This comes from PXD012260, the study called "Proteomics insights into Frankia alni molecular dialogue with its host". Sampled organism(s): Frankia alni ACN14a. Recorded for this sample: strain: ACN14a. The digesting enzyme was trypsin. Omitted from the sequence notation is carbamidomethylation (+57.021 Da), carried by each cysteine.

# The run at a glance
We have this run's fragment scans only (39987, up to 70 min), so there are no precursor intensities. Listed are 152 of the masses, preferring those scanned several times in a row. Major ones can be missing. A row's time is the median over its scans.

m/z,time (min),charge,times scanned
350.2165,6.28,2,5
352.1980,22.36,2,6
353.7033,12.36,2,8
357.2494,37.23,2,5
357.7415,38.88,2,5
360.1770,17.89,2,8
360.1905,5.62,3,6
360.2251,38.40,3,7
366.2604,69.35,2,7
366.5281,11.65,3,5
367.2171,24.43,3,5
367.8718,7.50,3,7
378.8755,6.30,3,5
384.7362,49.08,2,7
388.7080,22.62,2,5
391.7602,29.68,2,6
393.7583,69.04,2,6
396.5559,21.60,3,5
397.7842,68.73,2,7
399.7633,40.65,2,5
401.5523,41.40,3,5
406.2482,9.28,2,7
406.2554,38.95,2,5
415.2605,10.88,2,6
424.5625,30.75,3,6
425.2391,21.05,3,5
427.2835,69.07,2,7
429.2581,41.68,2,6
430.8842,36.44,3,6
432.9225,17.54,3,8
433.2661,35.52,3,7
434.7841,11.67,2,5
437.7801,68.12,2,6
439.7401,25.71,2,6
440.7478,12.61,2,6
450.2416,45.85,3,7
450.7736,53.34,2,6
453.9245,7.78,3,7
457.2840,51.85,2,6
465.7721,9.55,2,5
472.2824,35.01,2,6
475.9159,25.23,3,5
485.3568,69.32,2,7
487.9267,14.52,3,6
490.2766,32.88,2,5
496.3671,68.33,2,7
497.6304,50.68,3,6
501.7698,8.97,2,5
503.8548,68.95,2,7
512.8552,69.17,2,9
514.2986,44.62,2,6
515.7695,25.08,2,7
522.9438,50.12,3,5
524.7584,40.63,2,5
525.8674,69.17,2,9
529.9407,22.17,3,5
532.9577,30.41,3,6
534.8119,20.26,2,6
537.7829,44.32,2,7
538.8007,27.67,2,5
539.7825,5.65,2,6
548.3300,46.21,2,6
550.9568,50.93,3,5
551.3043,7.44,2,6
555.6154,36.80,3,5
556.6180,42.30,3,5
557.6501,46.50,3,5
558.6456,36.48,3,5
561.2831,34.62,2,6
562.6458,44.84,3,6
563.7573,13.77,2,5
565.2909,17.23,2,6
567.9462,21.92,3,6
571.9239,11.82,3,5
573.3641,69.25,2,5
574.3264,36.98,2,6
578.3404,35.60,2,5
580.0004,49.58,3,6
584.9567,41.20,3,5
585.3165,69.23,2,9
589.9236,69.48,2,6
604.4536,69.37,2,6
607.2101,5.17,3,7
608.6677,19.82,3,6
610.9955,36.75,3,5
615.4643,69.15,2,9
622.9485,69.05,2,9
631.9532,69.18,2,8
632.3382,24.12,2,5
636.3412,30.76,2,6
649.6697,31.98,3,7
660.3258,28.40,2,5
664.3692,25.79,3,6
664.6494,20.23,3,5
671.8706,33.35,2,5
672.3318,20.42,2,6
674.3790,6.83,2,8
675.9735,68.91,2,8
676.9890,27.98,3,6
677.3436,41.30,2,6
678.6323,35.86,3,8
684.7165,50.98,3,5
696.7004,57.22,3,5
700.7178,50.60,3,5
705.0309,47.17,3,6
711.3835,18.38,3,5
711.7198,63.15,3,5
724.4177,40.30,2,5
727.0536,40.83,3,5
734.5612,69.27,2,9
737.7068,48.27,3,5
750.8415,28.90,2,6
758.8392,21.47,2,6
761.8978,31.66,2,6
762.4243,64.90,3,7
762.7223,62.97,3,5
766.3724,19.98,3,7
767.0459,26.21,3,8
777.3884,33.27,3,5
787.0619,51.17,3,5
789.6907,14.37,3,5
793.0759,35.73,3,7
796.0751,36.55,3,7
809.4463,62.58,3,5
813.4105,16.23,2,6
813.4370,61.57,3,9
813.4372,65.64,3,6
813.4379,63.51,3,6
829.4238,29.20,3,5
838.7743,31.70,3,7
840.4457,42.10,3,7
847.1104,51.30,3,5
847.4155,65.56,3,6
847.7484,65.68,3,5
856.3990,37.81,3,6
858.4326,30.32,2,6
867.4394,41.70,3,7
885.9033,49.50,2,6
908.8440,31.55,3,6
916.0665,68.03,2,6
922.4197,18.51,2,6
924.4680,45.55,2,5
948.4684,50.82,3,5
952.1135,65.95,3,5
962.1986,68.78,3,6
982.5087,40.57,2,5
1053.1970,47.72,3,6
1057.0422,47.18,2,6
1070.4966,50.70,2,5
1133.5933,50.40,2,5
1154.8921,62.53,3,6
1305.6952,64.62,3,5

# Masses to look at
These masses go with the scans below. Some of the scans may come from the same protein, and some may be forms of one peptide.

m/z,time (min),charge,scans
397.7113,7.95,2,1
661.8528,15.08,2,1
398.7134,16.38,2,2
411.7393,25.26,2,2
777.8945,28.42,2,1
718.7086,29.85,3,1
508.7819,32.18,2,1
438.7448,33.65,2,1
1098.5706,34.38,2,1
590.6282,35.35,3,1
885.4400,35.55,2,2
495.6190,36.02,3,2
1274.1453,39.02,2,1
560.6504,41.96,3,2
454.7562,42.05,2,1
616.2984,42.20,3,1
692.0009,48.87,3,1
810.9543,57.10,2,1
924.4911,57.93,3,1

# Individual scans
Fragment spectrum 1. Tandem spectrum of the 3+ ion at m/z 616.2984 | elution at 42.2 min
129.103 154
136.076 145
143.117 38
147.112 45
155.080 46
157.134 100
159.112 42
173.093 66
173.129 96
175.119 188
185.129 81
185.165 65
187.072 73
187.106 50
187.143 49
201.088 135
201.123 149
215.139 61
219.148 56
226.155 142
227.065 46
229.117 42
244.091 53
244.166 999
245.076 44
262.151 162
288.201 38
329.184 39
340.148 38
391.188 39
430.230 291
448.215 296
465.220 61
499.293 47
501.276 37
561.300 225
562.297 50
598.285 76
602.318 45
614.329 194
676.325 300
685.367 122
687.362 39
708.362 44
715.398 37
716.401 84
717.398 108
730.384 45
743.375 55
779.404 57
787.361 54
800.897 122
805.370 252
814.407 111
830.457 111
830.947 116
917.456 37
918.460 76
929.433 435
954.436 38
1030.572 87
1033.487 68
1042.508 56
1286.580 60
Top hit: TRAGLDAEDLEDLGESR
Estimated probability: 99%
Source protein: RNA helicase (rhlE, Q0RCZ1)
Peak labels: 175.12 y1, 262.15 y2, 391.19 y3, 448.22 y4, 465.22 b9++, 499.29 b5, 561.30 y5, 614.33 b6, 676.33 y6, 685.37 b7, 787.36 y7-H2O, 805.37 y7, 814.41 b8, 918.46 y8, 929.43 b9, 1033.49 y9, 1042.51 b10, 1286.58 b12

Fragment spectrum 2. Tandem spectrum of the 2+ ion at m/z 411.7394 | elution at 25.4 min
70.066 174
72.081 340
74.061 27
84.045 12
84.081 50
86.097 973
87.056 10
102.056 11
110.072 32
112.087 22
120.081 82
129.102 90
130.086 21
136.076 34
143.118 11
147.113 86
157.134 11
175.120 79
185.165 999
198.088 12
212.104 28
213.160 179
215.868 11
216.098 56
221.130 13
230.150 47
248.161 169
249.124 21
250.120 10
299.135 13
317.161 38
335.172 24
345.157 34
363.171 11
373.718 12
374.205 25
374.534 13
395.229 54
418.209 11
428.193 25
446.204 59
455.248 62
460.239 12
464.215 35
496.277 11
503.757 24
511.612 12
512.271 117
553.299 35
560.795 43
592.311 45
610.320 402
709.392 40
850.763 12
Top hit: LVGGTFTK
Estimated probability: 99%
Source protein: Glutamate binding protein of ABC transporter system (FRAAL5714, Q0RDX0)
Peak labels: 72.08 V immonium, 74.06 T immonium, 84.08 K-NH3 immonium, 86.10 L/I immonium, 120.08 F immonium, 129.10 y1-H2O, 130.09 y1-NH3, 147.11 y1, 185.17 a2, 198.09 int(GGT-H2O), 213.16 b2, 216.10 int(GGT), 221.13 int(TF-CO), 230.15 y2-H2O, 248.16 y2, 249.12 int(TF), 395.23 y3, 496.28 y4, 553.30 y5, 592.31 y6-H2O, 610.32 y6, 709.39 y7

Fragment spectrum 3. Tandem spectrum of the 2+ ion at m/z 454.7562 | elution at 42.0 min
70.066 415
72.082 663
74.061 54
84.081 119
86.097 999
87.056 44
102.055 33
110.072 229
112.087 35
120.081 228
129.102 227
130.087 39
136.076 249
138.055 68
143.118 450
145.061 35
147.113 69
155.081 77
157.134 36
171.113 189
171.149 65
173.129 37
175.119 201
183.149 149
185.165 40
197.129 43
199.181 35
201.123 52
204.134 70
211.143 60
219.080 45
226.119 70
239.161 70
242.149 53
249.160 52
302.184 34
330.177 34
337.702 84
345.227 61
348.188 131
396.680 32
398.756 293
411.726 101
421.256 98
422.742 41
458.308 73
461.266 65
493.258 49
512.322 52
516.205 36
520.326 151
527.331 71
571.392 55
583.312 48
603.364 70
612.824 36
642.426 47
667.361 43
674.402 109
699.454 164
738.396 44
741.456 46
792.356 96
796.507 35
Top hit: GLAM(ox)VFVR
Estimated probability: 99%
Source protein: RNA helicase (rhlE, Q0RCZ1)
Peak labels: 72.08 V immonium, 86.10 L/I immonium, 112.09 R-NH3 immonium, 120.08 F immonium, 143.12 a2, 171.11 b2, 175.12 y1, 219.08 int(AM(ox)), 242.15 b3, 421.26 y3, 520.33 y4, 603.36 y5-CH4SO, 667.36 y5, 674.40 y6-CH4SO, 738.40 y6

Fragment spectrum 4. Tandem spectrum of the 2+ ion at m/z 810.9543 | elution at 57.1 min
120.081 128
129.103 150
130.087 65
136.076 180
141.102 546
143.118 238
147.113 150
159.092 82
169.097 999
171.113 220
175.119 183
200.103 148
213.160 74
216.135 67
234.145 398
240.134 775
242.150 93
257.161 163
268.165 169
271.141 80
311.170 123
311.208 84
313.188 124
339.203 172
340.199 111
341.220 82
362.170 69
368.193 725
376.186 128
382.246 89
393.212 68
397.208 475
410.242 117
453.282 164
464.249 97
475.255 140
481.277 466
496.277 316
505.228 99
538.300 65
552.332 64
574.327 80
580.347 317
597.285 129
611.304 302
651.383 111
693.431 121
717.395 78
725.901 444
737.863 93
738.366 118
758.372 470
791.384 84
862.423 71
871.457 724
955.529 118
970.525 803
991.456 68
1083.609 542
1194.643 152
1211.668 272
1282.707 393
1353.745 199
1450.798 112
Top hit: VAPAAQLVLFDVYSK
Estimated probability: 99%
Source protein: Glutamate binding protein of ABC transporter system (FRAAL5714, Q0RDX0)
Peak labels: 120.08 F immonium, 129.10 y1-H2O, 130.09 y1-NH3, 136.08 Y immonium, 141.10 int(AP-CO), 143.12 a2, 147.11 y1, 169.10 int(AP), 171.11 b2, 200.10 int(AQ), 213.16 int(LV), 216.14 y2-H2O, 234.15 y2, 240.13 int(APA), 242.15 int(QL), 268.17 b3, 271.14 int(AAQ), 311.17 int(APAA), 311.21 a4, 313.19 int(AQL), 339.20 b4, 341.22 int(QLV), 362.17 int(FDV), 368.19 int(PAAQ), 376.19 int(LFD), 382.25 a5, 397.21 y3, 410.24 b5, 475.26 int(VLFD), 481.28 int(PAAQL), 496.28 y4, 538.30 b6, 580.35 int(PAAQLV), 611.30 y5, 651.38 b7, 717.40 y13-NH3++, 725.90 y13++, 758.37 y6, 871.46 y7, 970.53 y8, 1083.61 y9, 1194.64 y10-NH3, 1211.67 y10, 1282.71 y11, 1353.75 y12, 1450.80 y13

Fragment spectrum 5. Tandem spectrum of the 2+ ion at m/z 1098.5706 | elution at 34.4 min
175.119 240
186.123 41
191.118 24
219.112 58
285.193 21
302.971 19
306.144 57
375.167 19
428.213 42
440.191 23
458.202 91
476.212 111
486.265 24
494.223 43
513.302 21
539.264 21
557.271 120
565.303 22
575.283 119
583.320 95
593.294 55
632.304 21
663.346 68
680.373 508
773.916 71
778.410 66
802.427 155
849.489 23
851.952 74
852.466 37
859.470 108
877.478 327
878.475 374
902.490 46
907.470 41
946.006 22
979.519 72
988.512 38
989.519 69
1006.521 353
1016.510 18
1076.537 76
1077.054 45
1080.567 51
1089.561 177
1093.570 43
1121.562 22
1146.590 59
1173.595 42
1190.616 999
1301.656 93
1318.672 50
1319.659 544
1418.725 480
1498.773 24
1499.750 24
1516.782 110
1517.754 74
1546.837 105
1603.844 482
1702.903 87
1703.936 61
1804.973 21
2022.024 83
Top hit: AFSSTVGKVEPNTPTPPPVDR
Estimated probability: 99%
Source protein: Glutamate binding protein of ABC transporter system (FRAAL5714, Q0RDX0)
Peak labels: 175.12 y1, 186.12 int(GK), 191.12 a2, 219.11 b2, 285.19 int(VGK), 306.14 b3, 375.17 b4-H2O, 476.21 b5-H2O, 486.27 y4, 494.22 b5, 565.30 y5-H2O, 575.28 b6-H2O, 583.32 y5, 593.29 b6, 632.30 b7-H2O, 663.35 y6-NH3, 680.37 y6, 773.92 y14++, 778.41 b8, 802.43 y15++, 849.49 a9, 851.95 y16++, 859.47 b9-H2O, 877.48 b9, 878.48 y8, 902.49 y17++, 946.01 y18++, 979.52 y9, 988.51 b10-H2O, 989.52 y19++, 1006.52 b10, 1076.54 y10-NH3, 1089.56 parent-H2O++, 1093.57 y10, 1173.60 y11-NH3, 1190.62 y11, 1301.66 b13-NH3, 1318.67 b13, 1319.66 y12, 1418.73 y13, 1498.77 b15-H2O, 1499.75 b15-NH3, 1516.78 b15, 1546.84 y14, 1603.84 y15, 1702.90 y16, 2022.02 b20

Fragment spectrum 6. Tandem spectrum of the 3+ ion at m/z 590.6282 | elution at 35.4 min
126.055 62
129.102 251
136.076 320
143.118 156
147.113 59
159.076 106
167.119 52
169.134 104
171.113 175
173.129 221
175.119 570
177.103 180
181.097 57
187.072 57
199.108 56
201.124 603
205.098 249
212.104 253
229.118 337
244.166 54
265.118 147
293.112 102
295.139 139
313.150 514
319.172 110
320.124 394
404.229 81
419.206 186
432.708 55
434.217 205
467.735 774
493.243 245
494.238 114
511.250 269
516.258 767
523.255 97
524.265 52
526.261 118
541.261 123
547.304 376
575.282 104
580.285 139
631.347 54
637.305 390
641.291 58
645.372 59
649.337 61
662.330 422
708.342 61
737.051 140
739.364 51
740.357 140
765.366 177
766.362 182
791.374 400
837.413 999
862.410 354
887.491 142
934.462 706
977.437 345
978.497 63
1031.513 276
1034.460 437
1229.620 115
Top hit: VEPNTPTPPPVDRYTS
Estimated probability: 99%
Source protein: Glutamate binding protein of ABC transporter system (FRAAL5714, Q0RDX0)
Peak labels: 136.08 Y immonium, 201.12 a2, 229.12 b2, 295.14 int(PNT-H2O), 313.15 int(PNT), 419.21 y7++, 467.74 y8++, 511.25 int(PNTPT), 516.26 y9++, 523.26 b5-H2O, 526.26 y4, 541.26 b5, 641.29 y5, 739.36 b7, 740.36 y6, 837.41 y7, 934.46 y8, 1031.51 y9, 1229.62 y11
Apparently also in the isolation window: FSSCGGGGGSFGAGGGFGSR/3 at m/z 589.25, with 175.12 y1, 319.17 y3, 580.29 y6, 637.31 y7, 708.34 y8, 765.37 y9

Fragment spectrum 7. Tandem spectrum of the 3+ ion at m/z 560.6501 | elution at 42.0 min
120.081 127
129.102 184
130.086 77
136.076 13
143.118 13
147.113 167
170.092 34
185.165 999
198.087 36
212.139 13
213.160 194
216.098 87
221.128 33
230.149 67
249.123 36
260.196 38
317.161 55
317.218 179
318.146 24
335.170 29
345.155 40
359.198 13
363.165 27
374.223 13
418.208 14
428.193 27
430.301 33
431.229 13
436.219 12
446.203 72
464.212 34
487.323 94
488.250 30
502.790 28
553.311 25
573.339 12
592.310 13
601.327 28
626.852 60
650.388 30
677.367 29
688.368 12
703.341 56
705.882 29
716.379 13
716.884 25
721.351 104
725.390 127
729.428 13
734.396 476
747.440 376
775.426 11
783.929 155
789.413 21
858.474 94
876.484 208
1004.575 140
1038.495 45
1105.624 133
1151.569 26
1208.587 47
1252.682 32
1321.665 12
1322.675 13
Against scan 2, the neutral mass is about 857.46 Da heavier. Recurring here: scan 2's b2 and y1. Shifted by that mass: that scan's y2 to 1105.62 (y10 here), y3 to 1252.68 (y11 here).
Top hit: LVGGTFTKEPYGIGIK
Estimated probability: 99%
Source protein: Glutamate binding protein of ABC transporter system (FRAAL5714, Q0RDX0)
Peak labels: 120.08 F immonium, 129.10 y1-H2O, 130.09 y1-NH3, 136.08 Y immonium, 147.11 y1, 185.17 a2, 198.09 int(GGT-H2O), 212.14 int(TK-H2O), 213.16 b2, 216.10 int(GGT), 221.13 int(TF-CO), 230.15 int(TK), 249.12 int(TF), 260.20 y2, 317.22 y3, 318.15 int(PYG), 363.17 int(GGTF), 374.22 y7++, 430.30 y4, 431.23 int(PYGI), 487.32 y5, 488.25 int(PYGIG), 502.79 y9++, 553.31 y10++, 626.85 y11++, 650.39 y6, 677.37 y12++, 705.88 y13++, 725.39 y14-H2O++, 734.40 y14++, 747.44 y7, 775.43 y15-NH3++, 783.93 y15++, 858.47 y8-H2O, 876.48 y8, 1004.58 y9, 1105.62 y10, 1252.68 y11

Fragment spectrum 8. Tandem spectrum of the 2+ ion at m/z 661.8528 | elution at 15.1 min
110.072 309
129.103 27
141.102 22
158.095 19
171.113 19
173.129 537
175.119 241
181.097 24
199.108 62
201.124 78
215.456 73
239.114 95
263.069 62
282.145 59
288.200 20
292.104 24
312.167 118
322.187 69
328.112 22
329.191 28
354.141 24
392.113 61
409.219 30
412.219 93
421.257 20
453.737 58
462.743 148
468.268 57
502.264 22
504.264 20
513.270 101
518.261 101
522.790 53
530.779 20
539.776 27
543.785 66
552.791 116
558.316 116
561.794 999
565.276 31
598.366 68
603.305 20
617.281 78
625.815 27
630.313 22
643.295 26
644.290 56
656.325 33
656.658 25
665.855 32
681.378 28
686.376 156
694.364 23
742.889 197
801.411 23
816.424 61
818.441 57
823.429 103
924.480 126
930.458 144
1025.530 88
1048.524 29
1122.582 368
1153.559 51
Top hit: TVPTTHQHVFR
Estimated probability: 99%
Source protein: RNA helicase (rhlE, Q0RCZ1)
Peak labels: 110.07 H immonium, 158.10 y1-NH3, 171.11 int(PT-CO), 173.13 a2, 175.12 y1, 181.10 int(PT-H2O), 199.11 int(PT), 201.12 b2, 322.19 y2, 412.22 y6++, 421.26 y3, 453.74 y7-H2O++, 462.74 y7++, 504.26 y8-H2O++, 513.27 y8++, 552.79 y9-H2O++, 558.32 y4, 561.79 y9++, 565.28 int(PTTHQ), 686.38 y5, 823.43 y6, 924.48 y7, 1025.53 y8, 1122.58 y9
Apparently also in the isolation window: HTDFPGPGKTEHNVVGHR/3 at m/z 662.33, with 239.11 b2, 354.14 b3, 468.27 y4, 681.38 y6, 818.44 y7, 1048.52 y9

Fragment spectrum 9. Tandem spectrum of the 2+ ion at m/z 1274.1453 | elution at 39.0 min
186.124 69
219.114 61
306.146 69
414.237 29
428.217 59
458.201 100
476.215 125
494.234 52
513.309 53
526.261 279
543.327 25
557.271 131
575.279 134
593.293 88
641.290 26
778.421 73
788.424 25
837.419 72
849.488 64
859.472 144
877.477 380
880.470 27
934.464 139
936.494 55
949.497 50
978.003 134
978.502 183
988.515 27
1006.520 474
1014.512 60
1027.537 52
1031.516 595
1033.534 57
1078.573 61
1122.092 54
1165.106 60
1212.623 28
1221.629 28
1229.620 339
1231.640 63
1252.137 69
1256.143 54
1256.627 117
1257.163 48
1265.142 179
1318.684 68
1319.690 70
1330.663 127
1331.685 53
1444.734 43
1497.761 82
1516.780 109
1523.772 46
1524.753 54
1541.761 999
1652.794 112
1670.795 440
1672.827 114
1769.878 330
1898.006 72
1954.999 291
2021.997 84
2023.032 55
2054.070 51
Against scan 5, this peptide measures about 351.15 Da heavier. Recurring here: scan 5's b3, b6, b8, b9, b10, b13, b15 and b20. Shifted by that mass: that scan's y1 to 526.26 (y4 here), y4 to 837.42 (y7 here), y5 to 934.46 (y8 here), y6 to 1031.52 (y9 here), y8 to 1229.62 (y11 here).
Top hit: AFSSTVGKVEPNTPTPPPVDRYTS
Estimated probability: 99%
Source protein: Glutamate binding protein of ABC transporter system (FRAAL5714, Q0RDX0)
Peak labels: 186.12 int(GK), 219.11 b2, 306.15 b3, 414.24 int(GKVE), 476.22 b5-H2O, 526.26 y4, 575.28 b6-H2O, 593.29 b6, 641.29 y5, 778.42 b8, 837.42 y7, 849.49 a9, 859.47 b9-H2O, 877.48 b9, 934.46 y8, 949.50 y17++, 978.00 y18++, 978.50 y18++ M+1, 988.52 b10-H2O, 1006.52 b10, 1027.54 y19++, 1031.52 y9, 1165.11 y22++, 1212.62 b23-H2O++, 1221.63 b23++, 1229.62 y11, 1265.14 parent-H2O++, 1318.68 b13, 1319.69 b13 M+1, 1330.66 y12, 1444.73 y13, 1516.78 b15, 1523.77 y14-H2O, 1524.75 y14-NH3, 1541.76 y14, 1652.79 y15-H2O, 1670.80 y15, 1769.88 y16, 1955.00 y18, 2022.00 b20, 2054.07 y19

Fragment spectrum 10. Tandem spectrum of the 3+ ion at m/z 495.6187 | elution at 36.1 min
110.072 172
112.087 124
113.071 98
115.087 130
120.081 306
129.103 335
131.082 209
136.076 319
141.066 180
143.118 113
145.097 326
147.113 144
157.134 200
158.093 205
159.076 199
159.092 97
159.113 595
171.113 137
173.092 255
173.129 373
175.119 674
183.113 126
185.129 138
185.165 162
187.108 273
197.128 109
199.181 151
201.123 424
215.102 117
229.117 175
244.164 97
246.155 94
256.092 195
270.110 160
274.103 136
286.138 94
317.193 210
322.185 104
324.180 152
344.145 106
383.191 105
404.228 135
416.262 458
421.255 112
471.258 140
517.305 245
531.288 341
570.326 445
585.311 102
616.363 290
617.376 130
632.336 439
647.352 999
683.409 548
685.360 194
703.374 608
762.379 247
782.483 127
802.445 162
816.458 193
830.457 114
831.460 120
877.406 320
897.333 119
Top hit: AGKVDVLVATDVAAR
Estimated probability: 99%
Source protein: RNA helicase (rhlE, Q0RCZ1)
Peak labels: 112.09 R-NH3 immonium, 120.08 b3-H2O++, 158.09 y1-NH3, 175.12 y1, 246.16 y2, 286.14 int(DVA), 317.19 y3, 416.26 y4, 471.26 b5, 531.29 y5, 570.33 b6, 632.34 y6, 647.35 b14-NH3++, 683.41 b7, 685.36 y7-H2O, 703.37 y7, 782.48 b8, 802.45 y8

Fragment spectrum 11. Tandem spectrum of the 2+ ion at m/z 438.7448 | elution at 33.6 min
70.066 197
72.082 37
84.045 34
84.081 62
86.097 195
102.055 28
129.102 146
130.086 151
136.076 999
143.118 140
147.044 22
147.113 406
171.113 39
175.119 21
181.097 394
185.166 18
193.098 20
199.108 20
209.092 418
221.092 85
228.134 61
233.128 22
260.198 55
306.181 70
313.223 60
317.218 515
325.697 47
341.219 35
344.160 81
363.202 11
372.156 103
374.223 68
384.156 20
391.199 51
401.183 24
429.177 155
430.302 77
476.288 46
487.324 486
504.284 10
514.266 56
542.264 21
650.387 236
Against scan 7, the neutral mass is about 803.45 Da lighter. Recurring here: that scan's y1, y2, y3, y4, y5, y6 and y7++.
Top hit: EPYGIGIK
Estimated probability: 99%
Source protein: Glutamate binding protein of ABC transporter system (FRAAL5714, Q0RDX0)
Peak labels: 70.07 P immonium, 84.05 E-H2O immonium, 84.08 K-NH3 immonium, 86.10 L/I immonium, 102.06 a1, 129.10 y1-H2O, 130.09 y1-NH3, 136.08 Y immonium, 143.12 int(GI-CO), 147.11 y1, 171.11 int(GI), 193.10 int(YG-CO), 199.11 a2, 209.09 b2-H2O, 221.09 int(YG), 228.13 int(GIG), 260.20 y2, 317.22 y3, 325.70 y6++, 341.22 int(GIGI), 372.16 b3-H2O, 374.22 y7++, 391.20 int(YGIG), 429.18 b4-H2O, 430.30 y4, 487.32 y5, 542.26 b5-H2O, 650.39 y6

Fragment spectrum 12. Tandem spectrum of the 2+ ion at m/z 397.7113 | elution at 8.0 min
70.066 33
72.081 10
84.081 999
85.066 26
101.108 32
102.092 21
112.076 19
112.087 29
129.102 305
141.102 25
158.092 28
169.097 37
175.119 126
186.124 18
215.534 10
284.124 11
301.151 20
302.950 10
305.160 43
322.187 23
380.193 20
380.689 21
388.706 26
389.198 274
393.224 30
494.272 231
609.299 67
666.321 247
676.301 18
Top hit: KGDTAFR
Estimated probability: 99%
Source protein: Glutamate binding protein of ABC transporter system (FRAAL5714, Q0RDX0)
Peak labels: 84.08 K-NH3 immonium, 101.11 a1, 112.09 R-NH3 immonium, 158.09 y1-NH3, 169.10 b2-NH3, 175.12 y1, 186.12 b2, 284.12 b3-NH3, 301.15 b3, 305.16 y2-NH3, 322.19 y2, 388.71 parent-H2O++, 389.20 parent-NH3++, 393.22 y3, 494.27 y4, 609.30 y5, 666.32 y6

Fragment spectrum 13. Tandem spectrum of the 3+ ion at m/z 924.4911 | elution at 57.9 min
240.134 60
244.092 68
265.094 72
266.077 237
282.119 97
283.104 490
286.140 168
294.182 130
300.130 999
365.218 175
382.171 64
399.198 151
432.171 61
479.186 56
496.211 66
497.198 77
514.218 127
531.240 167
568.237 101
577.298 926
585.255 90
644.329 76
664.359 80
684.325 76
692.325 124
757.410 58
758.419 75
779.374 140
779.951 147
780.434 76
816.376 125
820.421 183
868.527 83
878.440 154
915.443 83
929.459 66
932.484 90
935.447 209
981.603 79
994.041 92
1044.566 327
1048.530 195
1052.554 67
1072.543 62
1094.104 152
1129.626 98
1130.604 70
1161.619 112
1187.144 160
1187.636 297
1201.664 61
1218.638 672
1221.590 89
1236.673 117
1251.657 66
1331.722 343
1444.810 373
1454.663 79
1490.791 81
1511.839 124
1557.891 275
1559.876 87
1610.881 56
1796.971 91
Top hit: NGQVDAVTTDNVILLGLIDKDPDAFK
Estimated probability: 99%
Source protein: Glutamate binding protein of ABC transporter system (FRAAL5714, Q0RDX0)
Peak labels: 282.12 b3-H2O, 283.10 b3-NH3, 286.14 int(VDA), 294.18 y2, 300.13 b3, 365.22 y3, 382.17 b4-NH3, 399.20 b4, 432.17 int(TTDN), 496.21 b5-H2O, 497.20 b5-NH3, 568.24 b6-NH3, 577.30 y5, 692.33 y6, 820.42 y7, 935.45 y8, 994.04 y18++, 1044.57 y19++, 1048.53 y9, 1094.10 y20++, 1129.63 y21++, 1161.62 y10, 1218.64 y11, 1236.67 y23++, 1331.72 y12, 1444.81 y13, 1557.89 y14

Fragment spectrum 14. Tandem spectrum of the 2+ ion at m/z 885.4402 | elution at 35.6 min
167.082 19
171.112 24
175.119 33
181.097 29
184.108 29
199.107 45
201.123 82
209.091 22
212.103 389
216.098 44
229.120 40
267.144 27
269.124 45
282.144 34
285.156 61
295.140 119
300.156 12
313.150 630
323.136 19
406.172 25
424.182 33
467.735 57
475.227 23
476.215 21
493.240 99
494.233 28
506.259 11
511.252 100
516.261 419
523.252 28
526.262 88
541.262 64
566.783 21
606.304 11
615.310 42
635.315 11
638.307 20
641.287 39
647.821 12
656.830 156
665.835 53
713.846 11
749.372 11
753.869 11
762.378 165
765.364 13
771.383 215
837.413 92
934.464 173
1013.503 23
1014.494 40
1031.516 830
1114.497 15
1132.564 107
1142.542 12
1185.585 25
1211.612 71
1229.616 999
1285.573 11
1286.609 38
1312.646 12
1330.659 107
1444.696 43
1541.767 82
Same neutral mass as scan 6, in a different charge state and at about the same time. Recurring here: that scan's y4, y5, y7, y8, y8++, y9, y9++ and y11.
Top hit: VEPNTPTPPPVDRYTS
Estimated probability: 99%
Source protein: Glutamate binding protein of ABC transporter system (FRAAL5714, Q0RDX0)
Peak labels: 171.11 int(TP-CO), 181.10 int(TP-H2O), 184.11 int(PN-CO), 199.11 int(TP), 201.12 a2, 212.10 int(PN), 216.10 int(NT), 229.12 b2, 282.14 int(TPT-H2O), 295.14 int(PNT-H2O), 300.16 int(TPT), 313.15 int(PNT), 467.74 y8++, 506.26 int(PPPVD), 511.25 int(PNTPT), 516.26 y9++, 523.25 b5-H2O, 526.26 y4, 541.26 b5, 566.78 y10++, 606.30 y11-H2O++, 615.31 y11++, 641.29 y5, 656.83 y12-H2O++, 665.84 y12++, 713.85 y13-H2O++, 762.38 y14-H2O++, 771.38 y14++, 837.41 y7, 934.46 y8, 1013.50 b10-NH3, 1014.49 y9-NH3, 1031.52 y9, 1132.56 y10, 1211.61 y11-H2O, 1229.62 y11, 1312.65 y12-H2O, 1330.66 y12, 1444.70 y13, 1541.77 y14

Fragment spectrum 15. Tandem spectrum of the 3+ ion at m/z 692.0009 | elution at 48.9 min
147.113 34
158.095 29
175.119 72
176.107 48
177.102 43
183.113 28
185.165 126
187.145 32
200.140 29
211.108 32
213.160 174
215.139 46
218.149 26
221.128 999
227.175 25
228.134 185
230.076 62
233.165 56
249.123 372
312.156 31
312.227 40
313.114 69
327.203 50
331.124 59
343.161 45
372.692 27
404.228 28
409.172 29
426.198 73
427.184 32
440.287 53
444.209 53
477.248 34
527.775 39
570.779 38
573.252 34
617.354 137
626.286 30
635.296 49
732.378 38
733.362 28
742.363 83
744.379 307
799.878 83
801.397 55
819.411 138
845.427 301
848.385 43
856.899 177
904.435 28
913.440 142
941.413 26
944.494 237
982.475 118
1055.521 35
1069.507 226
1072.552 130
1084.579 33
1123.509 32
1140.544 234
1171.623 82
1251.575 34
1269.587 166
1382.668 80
Top hit: TFINDTLEASYSDGRWAK
Estimated probability: 99%
Source protein: Glutamate binding protein of ABC transporter system (FRAAL5714, Q0RDX0)
Peak labels: 147.11 y1, 187.15 int(TL-CO), 200.14 y2-H2O, 215.14 int(TL), 218.15 y2, 221.13 a2, 228.13 int(IN), 230.08 int(ND), 249.12 b2, 313.11 int(NDT-H2O), 331.12 int(NDT), 343.16 int(IND), 404.23 y3, 409.17 int(ASYS), 444.21 int(INDT), 570.78 y10++, 617.35 y5, 626.29 y11-H2O++, 635.30 y11++, 732.38 y6, 733.36 y13-H2O++, 742.36 y13++, 799.88 y14++, 801.40 y7-H2O, 819.41 y7, 848.39 y15-NH3++, 856.90 y15++, 904.44 y16-H2O++, 913.44 y16++, 982.48 y8, 1069.51 y9, 1123.51 y10-NH3, 1140.54 y10, 1251.58 y11-H2O, 1269.59 y11, 1382.67 y12
Apparently also in the isolation window: LVVQVTPAGWSAR/2 at m/z 692.39, with 175.12 y1, 213.16 b2, 312.23 b3, 440.29 b4, 744.38 y7, 845.43 y8, 944.49 y9, 1072.55 y10, 1171.62 y11

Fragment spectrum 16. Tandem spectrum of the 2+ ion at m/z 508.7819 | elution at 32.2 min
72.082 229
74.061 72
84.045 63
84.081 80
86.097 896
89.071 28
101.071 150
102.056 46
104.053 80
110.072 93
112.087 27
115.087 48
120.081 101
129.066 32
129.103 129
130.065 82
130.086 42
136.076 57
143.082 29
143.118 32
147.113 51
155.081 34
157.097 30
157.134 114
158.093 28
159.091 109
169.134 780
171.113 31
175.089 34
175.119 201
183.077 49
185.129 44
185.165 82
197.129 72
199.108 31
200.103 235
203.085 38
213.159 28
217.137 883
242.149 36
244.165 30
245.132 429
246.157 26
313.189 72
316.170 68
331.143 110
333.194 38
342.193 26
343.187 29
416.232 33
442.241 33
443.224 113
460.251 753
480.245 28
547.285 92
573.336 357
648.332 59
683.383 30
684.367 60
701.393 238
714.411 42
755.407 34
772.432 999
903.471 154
Top hit: IMAQLPTSR
Estimated probability: 99%
Source protein: RNA helicase (rhlE, Q0RCZ1)
Peak labels: 74.06 T immonium, 84.05 Q-NH3 immonium, 86.10 L/I immonium, 101.07 Q immonium, 104.05 M immonium, 112.09 R-NH3 immonium, 158.09 y1-NH3, 171.11 int(PT-CO), 175.09 int(MA-CO), 175.12 y1, 199.11 int(PT), 200.10 int(AQ), 203.09 int(MA), 217.14 a2, 242.15 int(QL), 245.13 b2, 313.19 int(AQL), 316.17 b3, 331.14 int(MAQ), 342.19 y6-H2O++, 442.24 y4-H2O, 443.22 y4-NH3, 460.25 y4, 573.34 y5, 683.38 y6-H2O, 684.37 y6-NH3, 701.39 y6, 755.41 b7, 772.43 y7, 903.47 y8

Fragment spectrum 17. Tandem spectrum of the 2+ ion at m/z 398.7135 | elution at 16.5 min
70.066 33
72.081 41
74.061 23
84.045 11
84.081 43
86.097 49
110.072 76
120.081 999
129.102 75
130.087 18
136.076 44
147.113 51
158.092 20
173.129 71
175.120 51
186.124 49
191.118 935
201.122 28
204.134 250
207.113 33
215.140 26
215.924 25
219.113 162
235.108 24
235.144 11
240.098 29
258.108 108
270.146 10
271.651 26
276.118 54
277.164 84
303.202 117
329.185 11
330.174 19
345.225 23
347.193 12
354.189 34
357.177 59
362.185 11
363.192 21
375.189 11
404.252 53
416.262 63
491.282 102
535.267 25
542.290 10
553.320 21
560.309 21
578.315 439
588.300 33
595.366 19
Relative to scan 9, the neutral mass is about 1750.86 Da lighter. Recurring here: that scan's b2. Moved by the same mass: scan 9's y18 to 204.13 (y2 here), y19 to 303.20 (y3 here).
Top hit: AFSSTVGK
Estimated probability: 99%
Source protein: Glutamate binding protein of ABC transporter system (FRAAL5714, Q0RDX0)
Peak labels: 72.08 V immonium, 74.06 T immonium, 84.08 K-NH3 immonium, 120.08 F immonium, 129.10 y1-H2O, 130.09 y1-NH3, 147.11 y1, 173.13 int(TV-CO), 186.12 y2-H2O, 191.12 a2, 201.12 int(TV), 204.13 y2, 207.11 int(FS-CO), 219.11 b2, 235.11 int(FS), 258.11 int(SST-H2O), 276.12 int(SST), 303.20 y3, 354.19 y7-H2O++, 363.19 y7++, 375.19 int(SSTV), 404.25 y4, 491.28 y5, 560.31 y6-H2O, 578.32 y6

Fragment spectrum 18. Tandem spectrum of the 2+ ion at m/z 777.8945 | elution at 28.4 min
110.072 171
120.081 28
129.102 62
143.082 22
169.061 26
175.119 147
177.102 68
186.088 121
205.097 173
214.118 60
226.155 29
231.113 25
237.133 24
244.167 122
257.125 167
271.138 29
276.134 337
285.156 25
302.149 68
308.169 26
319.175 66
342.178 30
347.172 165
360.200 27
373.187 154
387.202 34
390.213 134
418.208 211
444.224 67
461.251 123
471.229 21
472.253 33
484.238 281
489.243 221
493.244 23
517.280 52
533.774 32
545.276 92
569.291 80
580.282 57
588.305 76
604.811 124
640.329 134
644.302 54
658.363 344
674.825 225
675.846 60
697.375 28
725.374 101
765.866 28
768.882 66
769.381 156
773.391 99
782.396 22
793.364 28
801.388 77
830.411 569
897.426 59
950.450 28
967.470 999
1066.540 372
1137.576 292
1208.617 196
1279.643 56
Top hit: GFAAAAVHGDLGQGQR
Estimated probability: 99%
Source protein: RNA helicase (rhlE, Q0RCZ1)
Peak labels: 110.07 H immonium, 120.08 F immonium, 143.08 int(AA), 175.12 y1, 177.10 a2, 186.09 int(GQ), 205.10 b2, 214.12 int(AAA), 237.13 int(VH), 276.13 b3, 285.16 int(AAAA), 308.17 int(AVH), 319.18 a4, 347.17 b4, 360.20 y3, 390.21 a5, 418.21 b5, 461.25 a6, 484.24 y9++, 489.24 b6, 533.77 y10++, 545.28 y5, 569.29 y11++, 604.81 y12++, 640.33 y13++, 658.36 y6, 675.85 y14++, 697.38 a8, 725.37 b8, 768.88 parent-H2O++, 769.38 parent-NH3++, 773.39 y7, 782.40 b9, 830.41 y8, 897.43 b10, 950.45 y9-NH3, 967.47 y9, 1066.54 y10, 1137.58 y11, 1208.62 y12, 1279.64 y13

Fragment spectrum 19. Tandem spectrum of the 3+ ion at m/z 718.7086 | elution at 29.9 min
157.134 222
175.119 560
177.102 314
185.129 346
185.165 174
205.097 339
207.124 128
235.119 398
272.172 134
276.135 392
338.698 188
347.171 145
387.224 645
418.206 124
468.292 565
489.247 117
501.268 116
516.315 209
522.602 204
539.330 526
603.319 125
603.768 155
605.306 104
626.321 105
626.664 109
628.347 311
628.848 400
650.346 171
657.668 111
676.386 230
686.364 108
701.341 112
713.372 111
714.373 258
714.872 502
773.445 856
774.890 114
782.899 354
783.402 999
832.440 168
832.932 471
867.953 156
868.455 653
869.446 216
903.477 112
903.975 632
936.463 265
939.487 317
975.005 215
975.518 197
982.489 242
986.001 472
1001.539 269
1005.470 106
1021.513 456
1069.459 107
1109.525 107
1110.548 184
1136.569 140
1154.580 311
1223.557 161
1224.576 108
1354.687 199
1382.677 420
Top hit: GFAAAAVHGDLGQGQREQALR isolated at M+2
Estimated probability: 50%
Not ruled out: GFAAAAVHGDLGQGQ(deam)REQALR isolated at M+1 (15%); GFAAAAVHGDLGQ(deam)GQREQALR isolated at M+1 (10%); GFAAAAVHGDLGQGQREQ(deam)ALR isolated at M+1 (10%)
Source protein: RNA helicase (rhlE, Q0RCZ1)
Peak labels (first sequence): 175.12 y1, 177.10 a2, 205.10 b2, 276.14 b3, 347.17 b4, 418.21 b5, 489.25 b6, 628.35 y11++, 628.85 y11++ M+1, 714.37 y13++, 714.87 y13++ M+1, 782.90 y14++, 783.40 y14++ M+1, 832.44 y15++, 867.95 y16++, 868.46 y16++ M+1, 903.48 y17++, 903.98 y17++ M+1

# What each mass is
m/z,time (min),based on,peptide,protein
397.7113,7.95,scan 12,KGDTAFR,Glutamate binding protein of ABC transporter system (Q0RDX0)
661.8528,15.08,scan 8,TVPTTHQHVFR,rhlE
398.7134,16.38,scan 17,AFSSTVGK,Glutamate binding protein of ABC transporter system (Q0RDX0)
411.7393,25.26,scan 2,LVGGTFTK,Glutamate binding protein of ABC transporter system (Q0RDX0)
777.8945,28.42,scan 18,GFAAAAVHGDLGQGQR,rhlE
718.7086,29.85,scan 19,GFAAAAVHGDLGQGQREQALR isolated at M+2 (uncertain),rhlE
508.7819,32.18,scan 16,IMAQLPTSR,rhlE
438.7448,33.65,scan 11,EPYGIGIK,Glutamate binding protein of ABC transporter system (Q0RDX0)
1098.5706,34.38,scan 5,AFSSTVGKVEPNTPTPPPVDR,Glutamate binding protein of ABC transporter system (Q0RDX0)
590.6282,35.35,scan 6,VEPNTPTPPPVDRYTS,Glutamate binding protein of ABC transporter system (Q0RDX0)
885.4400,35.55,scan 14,VEPNTPTPPPVDRYTS,Glutamate binding protein of ABC transporter system (Q0RDX0)
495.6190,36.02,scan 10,AGKVDVLVATDVAAR,rhlE
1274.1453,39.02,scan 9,AFSSTVGKVEPNTPTPPPVDRYTS,Glutamate binding protein of ABC transporter system (Q0RDX0)
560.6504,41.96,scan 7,LVGGTFTKEPYGIGIK,Glutamate binding protein of ABC transporter system (Q0RDX0)
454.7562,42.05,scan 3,GLAM(ox)VFVR,rhlE
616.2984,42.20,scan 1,TRAGLDAEDLEDLGESR,rhlE
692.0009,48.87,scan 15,TFINDTLEASYSDGRWAK,Glutamate binding protein of ABC transporter system (Q0RDX0)
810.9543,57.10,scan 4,VAPAAQLVLFDVYSK,Glutamate binding protein of ABC transporter system (Q0RDX0)
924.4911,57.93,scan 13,NGQVDAVTTDNVILLGLIDKDPDAFK,Glutamate binding protein of ABC transporter system (Q0RDX0)

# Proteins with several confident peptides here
- Scans 1, 3, 8, 10, 16, 18 and 19: 7 peptides of RNA helicase (rhlE, Q0RCZ1). These scans cover residues 150-158, 195-205, 225-232, 248-268, 272-286 and 380-396 of its 532 residues.
- Scans 2, 4, 5, 6, 7, 9, 11, 12, 13, 14, 15 and 17: 11 peptides of Glutamate binding protein of ABC transporter system (FRAAL5714, Q0RDX0). These scans cover residues 219-233 and 240-330 of its 330 residues.